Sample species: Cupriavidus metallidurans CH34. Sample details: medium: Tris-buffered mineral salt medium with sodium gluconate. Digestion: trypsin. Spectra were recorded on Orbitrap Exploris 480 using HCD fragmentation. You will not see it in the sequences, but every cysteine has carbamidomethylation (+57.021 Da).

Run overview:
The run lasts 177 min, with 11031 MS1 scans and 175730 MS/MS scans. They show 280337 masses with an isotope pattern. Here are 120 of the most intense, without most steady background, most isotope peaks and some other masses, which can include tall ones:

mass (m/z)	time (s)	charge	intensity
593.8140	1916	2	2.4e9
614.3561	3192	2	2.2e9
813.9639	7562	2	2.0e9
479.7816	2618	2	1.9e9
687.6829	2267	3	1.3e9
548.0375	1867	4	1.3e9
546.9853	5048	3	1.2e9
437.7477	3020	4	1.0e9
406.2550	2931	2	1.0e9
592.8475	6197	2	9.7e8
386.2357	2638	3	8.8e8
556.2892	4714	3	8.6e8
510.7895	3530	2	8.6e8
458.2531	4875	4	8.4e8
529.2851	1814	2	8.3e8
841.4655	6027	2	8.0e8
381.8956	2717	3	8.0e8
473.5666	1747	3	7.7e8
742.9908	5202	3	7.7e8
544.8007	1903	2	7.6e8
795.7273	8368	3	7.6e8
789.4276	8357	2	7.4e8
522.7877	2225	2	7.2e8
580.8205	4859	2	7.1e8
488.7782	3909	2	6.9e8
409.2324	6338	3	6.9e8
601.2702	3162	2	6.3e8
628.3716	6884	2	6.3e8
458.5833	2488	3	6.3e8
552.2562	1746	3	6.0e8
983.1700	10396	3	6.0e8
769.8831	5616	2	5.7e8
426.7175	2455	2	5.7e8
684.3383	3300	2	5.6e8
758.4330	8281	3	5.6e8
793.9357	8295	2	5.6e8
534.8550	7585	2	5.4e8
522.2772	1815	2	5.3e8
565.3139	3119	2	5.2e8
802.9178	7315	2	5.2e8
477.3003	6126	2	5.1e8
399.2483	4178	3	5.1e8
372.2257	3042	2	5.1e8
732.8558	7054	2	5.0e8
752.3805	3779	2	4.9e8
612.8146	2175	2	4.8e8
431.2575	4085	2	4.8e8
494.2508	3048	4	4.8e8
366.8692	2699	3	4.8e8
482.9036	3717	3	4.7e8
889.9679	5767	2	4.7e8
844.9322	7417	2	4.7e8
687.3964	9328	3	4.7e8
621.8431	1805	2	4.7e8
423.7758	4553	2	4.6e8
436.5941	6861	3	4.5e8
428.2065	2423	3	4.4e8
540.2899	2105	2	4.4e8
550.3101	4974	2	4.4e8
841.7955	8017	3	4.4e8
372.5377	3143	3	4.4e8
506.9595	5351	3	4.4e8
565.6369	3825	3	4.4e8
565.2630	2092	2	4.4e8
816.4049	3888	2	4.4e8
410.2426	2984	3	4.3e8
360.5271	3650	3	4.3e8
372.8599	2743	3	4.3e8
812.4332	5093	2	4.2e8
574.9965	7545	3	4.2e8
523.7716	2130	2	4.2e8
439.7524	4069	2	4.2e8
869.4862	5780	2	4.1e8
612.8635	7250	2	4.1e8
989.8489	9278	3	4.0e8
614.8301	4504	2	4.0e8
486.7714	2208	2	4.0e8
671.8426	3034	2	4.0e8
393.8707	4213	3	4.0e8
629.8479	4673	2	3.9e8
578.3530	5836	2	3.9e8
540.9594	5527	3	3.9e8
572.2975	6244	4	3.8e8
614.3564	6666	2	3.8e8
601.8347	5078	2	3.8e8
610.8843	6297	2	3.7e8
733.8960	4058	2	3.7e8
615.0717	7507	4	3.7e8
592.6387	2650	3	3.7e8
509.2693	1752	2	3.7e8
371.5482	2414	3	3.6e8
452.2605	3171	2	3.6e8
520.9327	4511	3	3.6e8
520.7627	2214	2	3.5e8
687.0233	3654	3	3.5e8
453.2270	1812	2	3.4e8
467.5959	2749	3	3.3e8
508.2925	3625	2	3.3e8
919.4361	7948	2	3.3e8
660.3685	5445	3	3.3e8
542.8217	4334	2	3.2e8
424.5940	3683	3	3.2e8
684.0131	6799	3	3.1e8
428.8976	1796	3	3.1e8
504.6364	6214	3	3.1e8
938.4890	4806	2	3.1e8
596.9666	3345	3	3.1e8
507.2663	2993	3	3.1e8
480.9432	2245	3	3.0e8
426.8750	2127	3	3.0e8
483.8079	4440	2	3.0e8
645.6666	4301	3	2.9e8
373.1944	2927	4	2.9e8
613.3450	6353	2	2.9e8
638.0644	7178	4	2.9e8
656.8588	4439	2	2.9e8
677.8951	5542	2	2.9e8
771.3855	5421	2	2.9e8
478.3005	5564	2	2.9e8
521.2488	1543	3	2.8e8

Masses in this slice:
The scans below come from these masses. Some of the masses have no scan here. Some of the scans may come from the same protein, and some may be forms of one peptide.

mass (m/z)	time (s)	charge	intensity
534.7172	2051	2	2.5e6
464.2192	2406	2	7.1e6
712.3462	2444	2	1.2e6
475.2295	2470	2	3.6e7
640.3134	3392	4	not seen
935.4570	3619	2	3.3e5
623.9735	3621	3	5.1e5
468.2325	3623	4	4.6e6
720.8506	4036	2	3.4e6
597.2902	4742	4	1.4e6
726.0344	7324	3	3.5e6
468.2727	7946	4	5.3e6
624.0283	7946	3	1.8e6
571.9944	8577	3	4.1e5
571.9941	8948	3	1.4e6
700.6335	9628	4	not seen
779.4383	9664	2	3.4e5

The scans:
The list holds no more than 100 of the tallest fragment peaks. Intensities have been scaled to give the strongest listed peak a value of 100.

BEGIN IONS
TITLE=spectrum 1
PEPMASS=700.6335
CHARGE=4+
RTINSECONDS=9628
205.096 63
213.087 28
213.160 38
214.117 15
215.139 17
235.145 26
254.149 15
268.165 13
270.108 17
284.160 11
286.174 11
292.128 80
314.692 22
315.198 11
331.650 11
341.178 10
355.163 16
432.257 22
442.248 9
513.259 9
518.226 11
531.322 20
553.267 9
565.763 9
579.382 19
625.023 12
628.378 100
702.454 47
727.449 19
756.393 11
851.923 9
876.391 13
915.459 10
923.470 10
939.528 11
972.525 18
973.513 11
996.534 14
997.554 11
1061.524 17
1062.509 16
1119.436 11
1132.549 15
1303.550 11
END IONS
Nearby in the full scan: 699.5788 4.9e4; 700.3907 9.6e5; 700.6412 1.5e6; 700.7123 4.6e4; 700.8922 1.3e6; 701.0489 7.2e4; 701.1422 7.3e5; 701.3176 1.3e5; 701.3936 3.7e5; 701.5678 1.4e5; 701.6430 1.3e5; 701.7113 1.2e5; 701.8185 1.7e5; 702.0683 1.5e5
Candidate peptides:
* LVLPGVPQEYFQTLAFGPDVPVGTVR (prob. 90%)
Protein: GCN5-related N-acetyltransferase (Rmet_4740, Q1LE24)
Peak labels: 213.160: b2, 254.149: PGV internal, 268.165: LPG internal, 270.108: GPD internal, 286.174: TLA internal, 314.692: y6(2+), 355.163: PQE internal, 432.257: y4, 518.226: PQEY internal, 531.322: y5, 579.382: b6, 628.378: y6, 727.449: y7, 939.528: y9

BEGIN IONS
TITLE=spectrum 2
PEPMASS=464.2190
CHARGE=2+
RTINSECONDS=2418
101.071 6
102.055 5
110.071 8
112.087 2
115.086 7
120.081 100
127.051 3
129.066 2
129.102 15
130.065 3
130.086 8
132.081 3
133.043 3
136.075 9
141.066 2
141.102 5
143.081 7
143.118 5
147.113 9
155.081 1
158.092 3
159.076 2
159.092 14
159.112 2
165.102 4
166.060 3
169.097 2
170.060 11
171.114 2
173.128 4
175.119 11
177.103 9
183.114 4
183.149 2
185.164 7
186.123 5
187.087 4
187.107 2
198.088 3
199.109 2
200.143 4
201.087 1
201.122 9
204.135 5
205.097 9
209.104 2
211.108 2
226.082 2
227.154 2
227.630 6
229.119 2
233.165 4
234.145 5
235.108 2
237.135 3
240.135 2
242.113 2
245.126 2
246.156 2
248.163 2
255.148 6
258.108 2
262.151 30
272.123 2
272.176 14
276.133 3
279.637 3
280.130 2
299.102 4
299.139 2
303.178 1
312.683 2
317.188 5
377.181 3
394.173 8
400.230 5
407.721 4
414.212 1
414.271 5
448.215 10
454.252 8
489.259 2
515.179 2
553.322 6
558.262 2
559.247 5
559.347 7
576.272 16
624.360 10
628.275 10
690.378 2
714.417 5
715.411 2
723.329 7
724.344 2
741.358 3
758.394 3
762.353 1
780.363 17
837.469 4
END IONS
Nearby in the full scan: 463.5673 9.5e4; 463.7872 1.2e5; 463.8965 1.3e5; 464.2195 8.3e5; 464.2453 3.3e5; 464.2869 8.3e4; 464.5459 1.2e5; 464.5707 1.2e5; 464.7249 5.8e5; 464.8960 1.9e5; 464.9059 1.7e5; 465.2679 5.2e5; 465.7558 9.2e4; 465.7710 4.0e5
Candidate peptides:
* FGFQADSR (prob. 99%)
Protein: GCN5-related N-acetyltransferase (Rmet_4740, Q1LE24)
Peak labels: 101.071: Q immonium, 112.087: R-NH3 immonium, 120.081: F immonium, 158.092: y1-NH3, 175.119: y1, 177.103: a2, 187.087: b2-H2O, 205.097: b2, 245.126: y2-NH3, 262.151: y2, 279.637: y5-H2O(2+), 280.130: y5-NH3(2+), 377.181: y3, 448.215: y4, 558.262: y5-H2O, 559.247: y5-NH3, 576.272: y5, 762.353: y7-H2O, 780.363: y7

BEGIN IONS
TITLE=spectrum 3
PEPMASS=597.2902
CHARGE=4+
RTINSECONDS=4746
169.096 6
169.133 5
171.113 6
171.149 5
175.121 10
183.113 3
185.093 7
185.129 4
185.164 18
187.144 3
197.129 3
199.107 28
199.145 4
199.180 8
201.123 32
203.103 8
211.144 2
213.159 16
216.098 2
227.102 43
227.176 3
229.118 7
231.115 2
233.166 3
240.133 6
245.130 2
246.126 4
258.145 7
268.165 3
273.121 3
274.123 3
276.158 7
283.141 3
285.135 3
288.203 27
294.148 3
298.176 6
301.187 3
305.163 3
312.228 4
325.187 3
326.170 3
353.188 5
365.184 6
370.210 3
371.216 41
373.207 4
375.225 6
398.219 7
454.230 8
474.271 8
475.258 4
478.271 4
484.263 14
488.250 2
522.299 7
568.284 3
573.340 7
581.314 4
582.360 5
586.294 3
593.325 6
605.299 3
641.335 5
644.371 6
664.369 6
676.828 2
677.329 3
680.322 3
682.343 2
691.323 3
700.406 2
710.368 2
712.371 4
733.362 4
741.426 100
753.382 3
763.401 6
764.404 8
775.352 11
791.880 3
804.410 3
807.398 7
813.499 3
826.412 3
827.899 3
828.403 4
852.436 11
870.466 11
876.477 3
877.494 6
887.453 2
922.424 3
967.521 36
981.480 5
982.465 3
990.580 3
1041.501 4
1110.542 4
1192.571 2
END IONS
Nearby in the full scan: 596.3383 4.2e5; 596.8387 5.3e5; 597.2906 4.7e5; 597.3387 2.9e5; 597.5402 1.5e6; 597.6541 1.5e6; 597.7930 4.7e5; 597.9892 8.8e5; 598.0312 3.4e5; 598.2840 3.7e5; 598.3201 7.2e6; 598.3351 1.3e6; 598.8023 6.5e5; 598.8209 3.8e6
Candidate peptides:
* LFHSTFATEDQKEGMAAFVEK (prob. 90%)
Protein: enoyl-CoA hydratase (paaF, Q1LIJ2)
Peak labels: 233.166: a2, 258.145: y2-H2O, 276.158: y2, 375.225: y3, 398.219: b3, 522.299: y4, 568.284: b5-H2O, 586.294: b5, 593.325: y5, 664.369: y6, 676.828: y12(2+), 677.329: y12(2+) iso1, 733.362: b6, 791.880: y14(2+), 804.410: b7, 852.436: y8, 887.453: b8-H2O, 981.480: y9

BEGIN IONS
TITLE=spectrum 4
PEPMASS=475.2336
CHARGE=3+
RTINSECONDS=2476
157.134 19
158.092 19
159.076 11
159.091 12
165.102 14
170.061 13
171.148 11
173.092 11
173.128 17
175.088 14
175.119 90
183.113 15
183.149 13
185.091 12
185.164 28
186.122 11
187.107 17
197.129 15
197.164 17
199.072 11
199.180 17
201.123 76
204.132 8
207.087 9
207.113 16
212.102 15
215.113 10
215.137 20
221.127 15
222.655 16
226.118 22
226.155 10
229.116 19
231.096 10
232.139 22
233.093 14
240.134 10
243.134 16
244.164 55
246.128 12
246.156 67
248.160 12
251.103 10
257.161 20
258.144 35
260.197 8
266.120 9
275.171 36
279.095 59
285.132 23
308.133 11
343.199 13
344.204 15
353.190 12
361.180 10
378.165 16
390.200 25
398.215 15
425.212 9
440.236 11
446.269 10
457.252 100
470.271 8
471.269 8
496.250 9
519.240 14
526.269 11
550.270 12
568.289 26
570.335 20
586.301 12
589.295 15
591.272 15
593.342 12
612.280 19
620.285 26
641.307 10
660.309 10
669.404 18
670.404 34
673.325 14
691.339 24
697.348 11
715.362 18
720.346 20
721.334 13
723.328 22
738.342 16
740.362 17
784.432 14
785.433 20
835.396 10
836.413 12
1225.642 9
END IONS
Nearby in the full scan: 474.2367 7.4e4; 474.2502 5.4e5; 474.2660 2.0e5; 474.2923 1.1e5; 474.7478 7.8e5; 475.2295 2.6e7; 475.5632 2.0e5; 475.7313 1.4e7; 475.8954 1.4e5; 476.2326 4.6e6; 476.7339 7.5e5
Candidate peptides:
* LFHSTFATEDQK (prob. 90%)
Protein: enoyl-CoA hydratase (paaF, Q1LIJ2)
Peak labels: 257.161: y2-H2O, 258.144: y2-NH3, 275.171: y2, 390.200: y3, 398.215: b3, 519.240: y4, 568.289: b5-H2O, 586.301: b5, 620.285: y5, 673.325: y6-H2O, 691.339: y6, 715.362: b6-H2O
Probable co-eluting peptide: YDVLPANR/2 at m/z 474.25, with 175.119: y1, 279.095: b2, 378.165: b3, 457.252: y4, 570.335: y5, 669.404: y6, 784.432: y7

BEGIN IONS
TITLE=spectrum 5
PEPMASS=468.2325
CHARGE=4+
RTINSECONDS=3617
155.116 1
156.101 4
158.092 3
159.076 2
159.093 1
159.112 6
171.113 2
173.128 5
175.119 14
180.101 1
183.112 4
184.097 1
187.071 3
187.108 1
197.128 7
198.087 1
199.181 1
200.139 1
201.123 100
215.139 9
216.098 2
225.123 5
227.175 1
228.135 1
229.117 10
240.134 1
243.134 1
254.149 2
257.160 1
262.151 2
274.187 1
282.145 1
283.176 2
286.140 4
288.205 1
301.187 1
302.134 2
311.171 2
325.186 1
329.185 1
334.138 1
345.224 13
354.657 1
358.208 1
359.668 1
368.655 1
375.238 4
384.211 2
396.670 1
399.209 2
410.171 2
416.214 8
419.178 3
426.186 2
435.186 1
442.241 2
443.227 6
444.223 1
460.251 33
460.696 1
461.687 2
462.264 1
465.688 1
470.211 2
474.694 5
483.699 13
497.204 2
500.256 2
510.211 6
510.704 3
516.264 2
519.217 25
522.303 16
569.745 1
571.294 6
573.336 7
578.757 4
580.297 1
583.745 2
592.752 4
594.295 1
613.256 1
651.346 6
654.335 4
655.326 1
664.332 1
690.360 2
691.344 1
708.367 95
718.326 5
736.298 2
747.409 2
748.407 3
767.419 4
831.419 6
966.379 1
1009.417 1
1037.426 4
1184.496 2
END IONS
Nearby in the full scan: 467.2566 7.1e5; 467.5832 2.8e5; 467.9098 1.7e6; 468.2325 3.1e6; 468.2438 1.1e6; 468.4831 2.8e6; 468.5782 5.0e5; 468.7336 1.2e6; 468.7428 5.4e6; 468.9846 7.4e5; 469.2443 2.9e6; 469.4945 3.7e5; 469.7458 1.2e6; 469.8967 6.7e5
Candidate peptides:
* GETHSSHTEAFIIN[Deamidated]GLR (prob. 90%)
Protein: GCN5-related N-acetyltransferase (Rmet_4740, Q1LE24)
Peak labels: 158.092: y1-NH3, 159.076: a2, 175.119: y1, 187.071: b2, 286.140: IN[Deamidated]G internal, 288.205: y2, 302.134: TEA internal, 345.224: y3, 368.655: b7(2+), 410.171: b8-H2O(2+), 419.178: b8(2+), 442.241: y4-H2O, 443.227: y4-NH3, 460.251: y4, 474.694: b9-H2O(2+), 483.699: b9(2+), 510.211: b10-H2O(2+), 519.217: b10(2+), 573.336: y5, 583.745: b11-H2O(2+), 592.752: b11(2+), 736.298: b7, 1037.426: b10, 1184.496: b11

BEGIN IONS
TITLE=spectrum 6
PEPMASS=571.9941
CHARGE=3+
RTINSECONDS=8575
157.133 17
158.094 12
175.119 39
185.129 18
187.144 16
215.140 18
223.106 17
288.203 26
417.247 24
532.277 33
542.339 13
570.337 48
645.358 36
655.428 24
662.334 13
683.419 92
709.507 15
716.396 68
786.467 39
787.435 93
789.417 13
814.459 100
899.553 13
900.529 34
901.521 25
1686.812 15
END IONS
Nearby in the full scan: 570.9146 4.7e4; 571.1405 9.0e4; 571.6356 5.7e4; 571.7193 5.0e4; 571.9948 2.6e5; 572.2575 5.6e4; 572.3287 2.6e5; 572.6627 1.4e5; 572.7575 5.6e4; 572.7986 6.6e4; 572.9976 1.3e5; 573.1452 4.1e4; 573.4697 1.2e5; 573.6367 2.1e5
Candidate peptides:
* RGIGSVLMLAALDELR (prob. 99%)
Protein: GCN5-related N-acetyltransferase (Rmet_4740, Q1LE24)
Peak labels: 157.133: LA-CO internal, 158.094: y1-NH3, 175.119: y1, 185.129: LA internal, 288.203: y2, 417.247: y3, 532.277: y4, 542.339: a6, 570.337: b6, 645.358: y5, 655.428: a7, 683.419: b7, 716.396: y6, 786.467: a8, 787.435: y7, 814.459: b8, 900.529: y8

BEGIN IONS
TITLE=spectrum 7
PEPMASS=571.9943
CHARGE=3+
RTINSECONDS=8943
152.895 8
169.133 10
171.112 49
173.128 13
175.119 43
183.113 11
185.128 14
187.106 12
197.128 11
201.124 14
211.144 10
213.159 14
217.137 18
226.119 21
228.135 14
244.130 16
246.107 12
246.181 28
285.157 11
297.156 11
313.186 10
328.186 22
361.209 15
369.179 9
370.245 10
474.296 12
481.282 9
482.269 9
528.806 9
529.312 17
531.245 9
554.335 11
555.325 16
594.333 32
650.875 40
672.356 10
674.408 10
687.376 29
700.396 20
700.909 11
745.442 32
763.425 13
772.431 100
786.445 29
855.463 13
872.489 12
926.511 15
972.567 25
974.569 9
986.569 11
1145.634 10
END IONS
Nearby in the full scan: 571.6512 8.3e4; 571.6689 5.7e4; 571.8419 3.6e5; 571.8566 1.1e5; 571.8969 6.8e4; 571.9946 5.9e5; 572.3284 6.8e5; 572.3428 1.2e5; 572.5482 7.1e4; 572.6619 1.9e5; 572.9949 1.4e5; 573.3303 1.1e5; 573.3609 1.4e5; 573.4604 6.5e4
Candidate peptides:
* GIGSVLMLAALDELRR (prob. 99%)
Protein: GCN5-related N-acetyltransferase (Rmet_4740, Q1LE24)
Peak labels: 171.112: b2, 175.119: y1, 185.128: LA internal, 187.106: SV internal, 213.159: VL internal, 226.119: GSV-H2O internal, 228.135: b3, 244.130: GSV internal, 297.156: b4-H2O, 528.806: y9(2+), 555.325: y4-H2O, 594.333: y10(2+), 650.875: y11(2+), 700.396: y12(2+), 763.425: y14-H2O(2+), 772.431: y14(2+), 855.463: y7-NH3, 872.489: y7, 926.511: y8-NH3

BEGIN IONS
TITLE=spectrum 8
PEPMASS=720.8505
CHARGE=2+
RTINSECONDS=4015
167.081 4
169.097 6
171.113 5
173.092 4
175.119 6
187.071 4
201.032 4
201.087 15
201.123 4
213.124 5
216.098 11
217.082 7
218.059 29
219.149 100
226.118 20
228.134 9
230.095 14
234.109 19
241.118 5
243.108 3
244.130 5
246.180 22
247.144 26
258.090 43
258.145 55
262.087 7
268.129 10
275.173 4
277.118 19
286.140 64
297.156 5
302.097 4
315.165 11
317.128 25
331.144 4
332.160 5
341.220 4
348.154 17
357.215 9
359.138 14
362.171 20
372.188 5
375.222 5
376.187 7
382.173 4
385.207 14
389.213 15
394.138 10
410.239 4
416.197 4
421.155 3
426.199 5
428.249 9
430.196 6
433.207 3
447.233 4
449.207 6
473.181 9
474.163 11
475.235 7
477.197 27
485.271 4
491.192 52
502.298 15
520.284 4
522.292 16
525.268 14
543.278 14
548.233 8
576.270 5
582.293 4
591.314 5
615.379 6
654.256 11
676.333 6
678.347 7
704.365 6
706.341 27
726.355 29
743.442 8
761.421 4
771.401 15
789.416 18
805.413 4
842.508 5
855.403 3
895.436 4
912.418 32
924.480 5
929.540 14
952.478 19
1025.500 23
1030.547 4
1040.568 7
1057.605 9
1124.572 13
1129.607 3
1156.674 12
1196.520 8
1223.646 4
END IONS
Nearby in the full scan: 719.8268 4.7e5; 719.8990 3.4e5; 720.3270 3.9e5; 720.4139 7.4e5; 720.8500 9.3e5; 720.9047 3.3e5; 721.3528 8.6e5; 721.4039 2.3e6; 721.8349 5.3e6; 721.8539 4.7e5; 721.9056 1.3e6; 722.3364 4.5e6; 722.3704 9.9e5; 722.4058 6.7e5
Candidate peptides:
* GCVVLGEPAYYGR (prob. 90%)
Protein: GCN5-related N-acetyltransferase (Rmet_4740, Q1LE24)
Peak labels: 175.119: y1, 218.059: b2, 317.128: b3, 416.197: b4, 726.355: y6, 855.403: y7, 912.418: y8, 1025.500: y9, 1124.572: y10, 1223.646: y11

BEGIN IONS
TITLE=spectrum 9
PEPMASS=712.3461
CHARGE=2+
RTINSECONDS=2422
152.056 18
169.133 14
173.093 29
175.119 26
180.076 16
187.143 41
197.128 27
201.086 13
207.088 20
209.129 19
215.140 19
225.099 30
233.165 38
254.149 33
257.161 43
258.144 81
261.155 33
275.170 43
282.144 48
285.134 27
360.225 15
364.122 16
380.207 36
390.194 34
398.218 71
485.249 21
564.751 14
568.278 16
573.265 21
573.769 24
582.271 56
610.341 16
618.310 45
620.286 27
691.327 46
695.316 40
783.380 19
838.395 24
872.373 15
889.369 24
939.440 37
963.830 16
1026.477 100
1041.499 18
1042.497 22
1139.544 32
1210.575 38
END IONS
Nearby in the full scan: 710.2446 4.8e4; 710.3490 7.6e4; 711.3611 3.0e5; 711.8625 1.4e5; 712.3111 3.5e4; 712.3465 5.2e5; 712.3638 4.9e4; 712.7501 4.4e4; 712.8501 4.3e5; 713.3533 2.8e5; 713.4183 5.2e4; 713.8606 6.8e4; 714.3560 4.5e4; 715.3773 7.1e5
Same neutral mass as scan 4, in a different charge state. The peaks in common include scan 4's b3, y2, y3, y5 and y6.
Candidate peptides:
* LFHSTFATEDQK (prob. 99%)
Protein: enoyl-CoA hydratase (paaF, Q1LIJ2)
Peak labels: 173.093: AT internal, 207.088: HS-H2O internal, 225.099: HS internal, 233.165: a2, 257.161: y2-H2O, 258.144: y2-NH3, 261.155: b2, 275.170: y2, 285.134: FH internal, 380.207: b3-H2O, 390.194: y3, 398.218: b3, 485.249: b4, 568.278: b5-H2O, 573.265: y10-H2O(2+), 573.769: y10-H2O(2+) iso1, 582.271: y10(2+), 620.286: y5, 691.327: y6, 838.395: y7, 939.440: y8, 1026.477: y9

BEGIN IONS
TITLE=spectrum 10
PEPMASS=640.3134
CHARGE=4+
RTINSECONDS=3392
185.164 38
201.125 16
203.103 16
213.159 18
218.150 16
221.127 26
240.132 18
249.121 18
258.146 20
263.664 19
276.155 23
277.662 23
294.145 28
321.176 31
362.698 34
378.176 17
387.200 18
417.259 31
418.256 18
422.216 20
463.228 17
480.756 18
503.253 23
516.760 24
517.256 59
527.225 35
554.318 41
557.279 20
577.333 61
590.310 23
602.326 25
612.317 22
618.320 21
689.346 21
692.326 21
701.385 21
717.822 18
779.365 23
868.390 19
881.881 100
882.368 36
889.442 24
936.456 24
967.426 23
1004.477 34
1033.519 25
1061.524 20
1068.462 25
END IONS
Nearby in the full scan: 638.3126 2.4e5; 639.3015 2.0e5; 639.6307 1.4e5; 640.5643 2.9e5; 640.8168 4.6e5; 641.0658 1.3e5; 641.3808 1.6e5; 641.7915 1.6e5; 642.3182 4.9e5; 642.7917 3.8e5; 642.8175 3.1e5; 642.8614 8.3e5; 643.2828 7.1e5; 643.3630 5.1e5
Candidate peptides:
* RLFHSTFATEDQKEGM[Oxidation]AAFVEK (prob. 60%)
Protein: enoyl-CoA hydratase (paaF, Q1LIJ2), if the peptide is right
Peak labels: 258.146: y2-H2O, 276.155: y2, 277.662: b4(2+), 321.176: b5(2+), 362.698: b6-H2O(2+), 417.259: b3, 480.756: b8(2+), 554.318: b4

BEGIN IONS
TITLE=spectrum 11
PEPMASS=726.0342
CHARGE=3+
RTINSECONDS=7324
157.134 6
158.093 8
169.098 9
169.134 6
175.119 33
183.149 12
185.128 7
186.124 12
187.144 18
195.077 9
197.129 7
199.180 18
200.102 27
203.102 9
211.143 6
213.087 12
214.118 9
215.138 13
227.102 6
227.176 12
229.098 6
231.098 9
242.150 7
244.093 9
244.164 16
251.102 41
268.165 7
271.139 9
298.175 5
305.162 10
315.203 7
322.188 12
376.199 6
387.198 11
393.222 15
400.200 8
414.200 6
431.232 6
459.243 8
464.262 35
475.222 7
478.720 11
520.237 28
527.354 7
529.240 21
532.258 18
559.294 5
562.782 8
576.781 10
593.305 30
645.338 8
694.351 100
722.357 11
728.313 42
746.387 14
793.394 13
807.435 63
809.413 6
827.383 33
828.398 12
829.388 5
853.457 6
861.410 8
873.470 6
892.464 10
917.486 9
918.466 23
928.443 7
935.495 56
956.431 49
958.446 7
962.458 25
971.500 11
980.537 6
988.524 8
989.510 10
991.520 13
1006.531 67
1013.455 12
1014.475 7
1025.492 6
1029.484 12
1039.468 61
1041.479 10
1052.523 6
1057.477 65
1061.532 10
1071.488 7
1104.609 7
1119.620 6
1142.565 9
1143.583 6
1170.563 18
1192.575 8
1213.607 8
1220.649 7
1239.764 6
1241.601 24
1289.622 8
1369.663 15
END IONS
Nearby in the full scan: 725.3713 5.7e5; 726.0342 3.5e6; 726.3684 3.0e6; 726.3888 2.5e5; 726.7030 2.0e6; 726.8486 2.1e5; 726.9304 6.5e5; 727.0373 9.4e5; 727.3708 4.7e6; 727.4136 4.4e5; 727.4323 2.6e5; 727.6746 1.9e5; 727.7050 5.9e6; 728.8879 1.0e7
Candidate peptides:
* TERPEDVETIAQLTEAAFR (prob. 99%)
Protein: GCN5-related N-acetyltransferase (Rmet_4740, Q1LE24)
Peak labels: 157.134: IA-CO internal, 158.093: y1-NH3, 175.119: y1, 185.128: IA internal, 187.144: TI-CO internal, 197.129: TI-H2O internal, 200.102: AQ internal, 203.102: a2, 213.087: b2-H2O, 215.138: TI internal, 227.102: PE internal, 231.098: b2, 242.150: QL internal, 305.162: y2-NH3, 322.188: y2, 376.199: y3-NH3, 387.198: b3, 393.222: y3, 414.200: b7(2+), 459.243: y8-H2O(2+), 464.262: y4, 478.720: b8(2+), 520.237: b9-H2O(2+), 529.240: b9(2+), 576.781: b10-H2O(2+), 593.305: y5, 694.351: y6, 728.313: b6, 807.435: y7, 827.383: b7, 917.486: y8-H2O, 918.466: y8-NH3, 928.443: a8, 935.495: y8, 956.431: b8, 988.524: y9-H2O, 989.510: y9-NH3, 1006.531: y9, 1029.484: a9, 1039.468: b9-H2O, 1057.477: b9, 1119.620: y10, 1142.565: a10, 1170.563: b10, 1213.607: a11, 1241.601: b11, 1369.663: b12

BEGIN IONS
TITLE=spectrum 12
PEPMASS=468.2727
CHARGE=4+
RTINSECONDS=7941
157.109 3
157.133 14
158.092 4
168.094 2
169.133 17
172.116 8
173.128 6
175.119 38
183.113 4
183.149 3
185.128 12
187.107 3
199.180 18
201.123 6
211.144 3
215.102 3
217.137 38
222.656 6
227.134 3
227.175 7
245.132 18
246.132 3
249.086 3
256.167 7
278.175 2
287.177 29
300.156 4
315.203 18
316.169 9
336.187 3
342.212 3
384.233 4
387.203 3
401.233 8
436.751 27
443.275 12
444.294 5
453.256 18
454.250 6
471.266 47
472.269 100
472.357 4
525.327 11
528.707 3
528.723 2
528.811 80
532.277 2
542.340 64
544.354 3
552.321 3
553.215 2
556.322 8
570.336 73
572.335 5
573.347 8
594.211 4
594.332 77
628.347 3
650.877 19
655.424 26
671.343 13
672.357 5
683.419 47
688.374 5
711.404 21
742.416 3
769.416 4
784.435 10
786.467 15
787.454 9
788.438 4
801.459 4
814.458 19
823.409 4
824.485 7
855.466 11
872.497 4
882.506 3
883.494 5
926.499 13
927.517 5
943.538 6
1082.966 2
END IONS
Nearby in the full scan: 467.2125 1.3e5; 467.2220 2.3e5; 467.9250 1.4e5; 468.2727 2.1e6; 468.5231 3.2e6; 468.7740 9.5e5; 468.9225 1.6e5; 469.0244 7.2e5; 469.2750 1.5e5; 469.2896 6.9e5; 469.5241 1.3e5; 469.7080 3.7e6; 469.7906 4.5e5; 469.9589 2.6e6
Against scan 7, the neutral mass is about 156.10 Da heavier. Shared peaks include scan 7's y1, y7, y9(2+), y10(2+) and y11(2+). Shifted by that mass: that scan's b3 to 384.233 (b4 here).
Candidate peptides:
* RGIGSVLMLAALDELRR (prob. 99%)
Protein: GCN5-related N-acetyltransferase (Rmet_4740, Q1LE24)
Peak labels: 157.109: y1-H2O, 157.133: LA-CO internal, 158.092: y1-NH3, 175.119: y1, 185.128: LA internal, 187.107: SV internal, 217.137: LM-CO internal, 222.656: y3(2+), 227.134: b5-H2O(2+), 245.132: LM internal, 256.167: LAA internal, 278.175: y4-H2O(2+), 287.177: y4(2+), 300.156: ALD internal, 316.169: MLA internal, 342.212: b7(2+), 384.233: b4, 387.203: MLAA internal, 401.233: y6(2+), 436.751: y7(2+), 443.275: a5, 453.256: b5-H2O, 471.266: b5, 472.269: y8(2+), 528.811: y9(2+), 542.340: a6, 552.321: b6-H2O, 556.322: y4-NH3, 570.336: b6, 573.347: y4, 594.332: y10(2+), 650.877: y11(2+), 655.424: a7, 671.343: y5-NH3, 683.419: b7, 688.374: y5, 784.435: y6-NH3, 786.467: a8, 801.459: y6, 814.458: b8, 855.466: y7-NH3, 872.497: y7, 926.499: y8-NH3, 943.538: y8

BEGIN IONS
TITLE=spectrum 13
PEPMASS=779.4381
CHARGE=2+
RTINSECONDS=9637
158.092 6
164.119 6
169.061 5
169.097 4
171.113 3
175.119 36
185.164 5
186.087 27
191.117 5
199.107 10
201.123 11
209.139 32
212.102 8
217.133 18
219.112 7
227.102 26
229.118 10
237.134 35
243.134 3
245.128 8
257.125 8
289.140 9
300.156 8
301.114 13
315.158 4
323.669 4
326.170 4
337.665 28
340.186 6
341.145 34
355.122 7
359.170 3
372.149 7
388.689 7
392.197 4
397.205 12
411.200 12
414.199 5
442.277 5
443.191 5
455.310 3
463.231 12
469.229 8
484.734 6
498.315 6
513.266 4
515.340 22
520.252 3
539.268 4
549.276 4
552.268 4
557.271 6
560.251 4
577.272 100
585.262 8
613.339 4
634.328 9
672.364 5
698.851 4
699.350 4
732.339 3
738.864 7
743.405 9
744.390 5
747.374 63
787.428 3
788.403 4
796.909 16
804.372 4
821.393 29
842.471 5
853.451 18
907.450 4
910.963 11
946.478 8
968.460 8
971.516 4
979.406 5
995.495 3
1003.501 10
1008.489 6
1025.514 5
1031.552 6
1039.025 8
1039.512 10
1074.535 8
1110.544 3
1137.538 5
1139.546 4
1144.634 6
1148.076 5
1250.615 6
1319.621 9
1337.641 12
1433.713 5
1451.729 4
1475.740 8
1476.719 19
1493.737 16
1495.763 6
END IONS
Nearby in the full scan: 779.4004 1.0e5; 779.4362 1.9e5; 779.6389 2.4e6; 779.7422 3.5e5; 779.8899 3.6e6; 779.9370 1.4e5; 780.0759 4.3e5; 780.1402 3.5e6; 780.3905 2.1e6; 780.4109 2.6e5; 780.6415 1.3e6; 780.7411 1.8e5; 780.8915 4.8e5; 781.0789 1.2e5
Candidate peptides:
* GIGSVLMLAALDELR (prob. 40%)
Protein: GCN5-related N-acetyltransferase (Rmet_4740, Q1LE24), if the peptide is right
Peak labels: 158.092: y1-NH3, 171.113: b2, 175.119: y1, 787.428: y7, 842.471: b9, 1031.552: y9, 1144.634: y10
Probable co-eluting peptide: HVPENPFFAANADIVPELETYMDALRR/4 at m/z 779.64, with 237.134: b2, 463.231: b4, 515.340: y4, 577.272: b5, 821.393: b7, 968.460: b8, 1025.514: y8, 1493.737: y12

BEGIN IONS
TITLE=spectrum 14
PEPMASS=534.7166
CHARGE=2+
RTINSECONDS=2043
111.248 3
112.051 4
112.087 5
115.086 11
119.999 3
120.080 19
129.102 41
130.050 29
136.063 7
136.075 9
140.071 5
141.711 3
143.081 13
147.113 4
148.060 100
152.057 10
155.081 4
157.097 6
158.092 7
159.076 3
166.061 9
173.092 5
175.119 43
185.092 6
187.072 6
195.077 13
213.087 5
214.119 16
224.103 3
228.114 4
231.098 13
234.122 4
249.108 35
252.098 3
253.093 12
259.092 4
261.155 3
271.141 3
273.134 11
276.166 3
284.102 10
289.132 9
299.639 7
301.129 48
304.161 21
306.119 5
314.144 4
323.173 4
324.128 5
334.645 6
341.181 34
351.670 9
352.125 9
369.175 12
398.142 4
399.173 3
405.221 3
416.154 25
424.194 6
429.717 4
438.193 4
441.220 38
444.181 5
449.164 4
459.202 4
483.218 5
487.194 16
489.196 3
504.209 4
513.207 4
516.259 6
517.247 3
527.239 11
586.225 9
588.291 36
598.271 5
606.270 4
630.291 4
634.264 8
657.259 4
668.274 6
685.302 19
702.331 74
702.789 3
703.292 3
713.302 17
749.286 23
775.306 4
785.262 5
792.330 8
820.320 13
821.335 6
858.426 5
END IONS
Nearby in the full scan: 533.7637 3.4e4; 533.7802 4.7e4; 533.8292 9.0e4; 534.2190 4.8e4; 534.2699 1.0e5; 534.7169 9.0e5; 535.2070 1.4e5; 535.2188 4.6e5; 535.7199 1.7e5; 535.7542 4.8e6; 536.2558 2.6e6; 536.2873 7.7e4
Candidate peptides:
* YHDAFDATE (prob. 99%)
Protein: GCN5-related N-acetyltransferase (Rmet_4740, Q1LE24)
Peak labels: 120.080: F immonium, 130.050: y1-H2O, 136.075: Y immonium, 148.060: y1, 231.098: y2-H2O, 249.108: y2, 273.134: a2, 301.129: b2, 324.128: HDA internal, 398.142: b3-H2O, 416.154: b3, 444.181: y8-H2O(2+), 449.164: DAFD internal, 487.194: b4, 606.270: a5, 634.264: b5, 749.286: b6, 792.330: a7, 820.320: b7

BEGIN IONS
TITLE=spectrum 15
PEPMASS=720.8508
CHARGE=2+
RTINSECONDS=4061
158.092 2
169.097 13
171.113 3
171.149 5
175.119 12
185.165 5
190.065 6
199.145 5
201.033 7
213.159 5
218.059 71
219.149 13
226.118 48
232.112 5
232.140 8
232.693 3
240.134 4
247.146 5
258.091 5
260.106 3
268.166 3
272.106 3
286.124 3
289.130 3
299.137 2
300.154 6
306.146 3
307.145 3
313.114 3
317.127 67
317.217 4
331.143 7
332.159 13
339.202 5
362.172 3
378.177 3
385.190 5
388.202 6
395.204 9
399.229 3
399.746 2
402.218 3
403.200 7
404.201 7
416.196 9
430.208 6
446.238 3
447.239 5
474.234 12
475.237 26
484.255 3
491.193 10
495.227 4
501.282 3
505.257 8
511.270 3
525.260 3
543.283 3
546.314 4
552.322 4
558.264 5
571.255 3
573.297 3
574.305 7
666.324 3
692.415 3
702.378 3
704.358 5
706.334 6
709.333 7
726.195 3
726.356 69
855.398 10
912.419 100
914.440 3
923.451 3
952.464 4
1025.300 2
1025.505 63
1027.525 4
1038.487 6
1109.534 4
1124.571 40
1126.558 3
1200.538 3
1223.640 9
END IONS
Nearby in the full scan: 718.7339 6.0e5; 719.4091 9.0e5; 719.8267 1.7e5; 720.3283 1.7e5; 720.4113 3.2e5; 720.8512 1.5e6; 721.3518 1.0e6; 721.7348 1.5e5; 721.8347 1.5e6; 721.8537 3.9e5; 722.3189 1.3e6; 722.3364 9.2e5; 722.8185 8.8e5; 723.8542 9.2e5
Same precursor as scan 8. Shared peaks include scan 8's b4, y1, y6, y7, y8, y9, y10 and y11.
Candidate peptides:
* GCVVLGEPAYYGR (prob. 99%)
Protein: GCN5-related N-acetyltransferase (Rmet_4740, Q1LE24)
Peak labels: 158.092: y1-NH3, 169.097: PA internal, 171.113: LG internal, 171.149: VV-CO internal, 175.119: y1, 185.165: VL-CO internal, 190.065: a2, 199.145: VV internal, 213.159: VL internal, 218.059: b2, 232.112: CV-CO internal, 232.140: y2, 260.106: CV internal, 289.130: a3, 300.154: LGE internal, 317.127: b3, 332.159: PAY internal, 378.177: y3-NH3, 388.202: a4, 395.204: y3, 416.196: b4, 495.227: PAYY internal, 511.270: b5-H2O, 558.264: y4, 709.333: y6-NH3, 726.356: y6, 855.398: y7, 912.419: y8, 1025.505: y9, 1124.571: y10, 1223.640: y11

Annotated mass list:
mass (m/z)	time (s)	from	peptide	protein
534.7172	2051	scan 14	YHDAFDATE	GCN5-related N-acetyltransferase (Q1LE24)
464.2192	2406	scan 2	FGFQADSR	GCN5-related N-acetyltransferase (Q1LE24)
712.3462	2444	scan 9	LFHSTFATEDQK	paaF
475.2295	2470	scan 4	LFHSTFATEDQK	paaF
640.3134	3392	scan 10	RLFHSTFATEDQKEGM[Oxidation]AAFVEK (uncertain)	paaF, if the peptide is right
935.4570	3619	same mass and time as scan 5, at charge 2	GETHSSHTEAFIIN[Deamidated]GLR	GCN5-related N-acetyltransferase (Q1LE24)
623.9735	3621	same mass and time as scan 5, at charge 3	GETHSSHTEAFIIN[Deamidated]GLR	GCN5-related N-acetyltransferase (Q1LE24)
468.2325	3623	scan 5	GETHSSHTEAFIIN[Deamidated]GLR	GCN5-related N-acetyltransferase (Q1LE24)
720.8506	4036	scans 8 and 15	GCVVLGEPAYYGR	GCN5-related N-acetyltransferase (Q1LE24)
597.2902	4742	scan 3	LFHSTFATEDQKEGMAAFVEK	paaF
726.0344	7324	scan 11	TERPEDVETIAQLTEAAFR	GCN5-related N-acetyltransferase (Q1LE24)
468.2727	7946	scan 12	RGIGSVLMLAALDELRR	GCN5-related N-acetyltransferase (Q1LE24)
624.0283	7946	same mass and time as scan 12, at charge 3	RGIGSVLMLAALDELRR	GCN5-related N-acetyltransferase (Q1LE24)
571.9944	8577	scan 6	RGIGSVLMLAALDELR	GCN5-related N-acetyltransferase (Q1LE24)
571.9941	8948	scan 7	GIGSVLMLAALDELRR	GCN5-related N-acetyltransferase (Q1LE24)
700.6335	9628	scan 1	LVLPGVPQEYFQTLAFGPDVPVGTVR	GCN5-related N-acetyltransferase (Q1LE24)
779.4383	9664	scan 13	GIGSVLMLAALDELR (only a guess)	GCN5-related N-acetyltransferase (Q1LE24), if the peptide is right

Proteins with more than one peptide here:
- Scans 1, 2, 5, 6, 7, 8, 11, 12, 14 and 15: 9 peptides of GCN5-related N-acetyltransferase (Rmet_4740, Q1LE24). These scans cover residues 7-42, 92-108 and 113-168 of its 168 residues. Scan 13 may belong here too.
- Scans 3, 4 and 9: 2 peptides of enoyl-CoA hydratase (paaF, Q1LIJ2). These scans cover residues 230-250 of its 258 residues. Scan 10 may belong here too.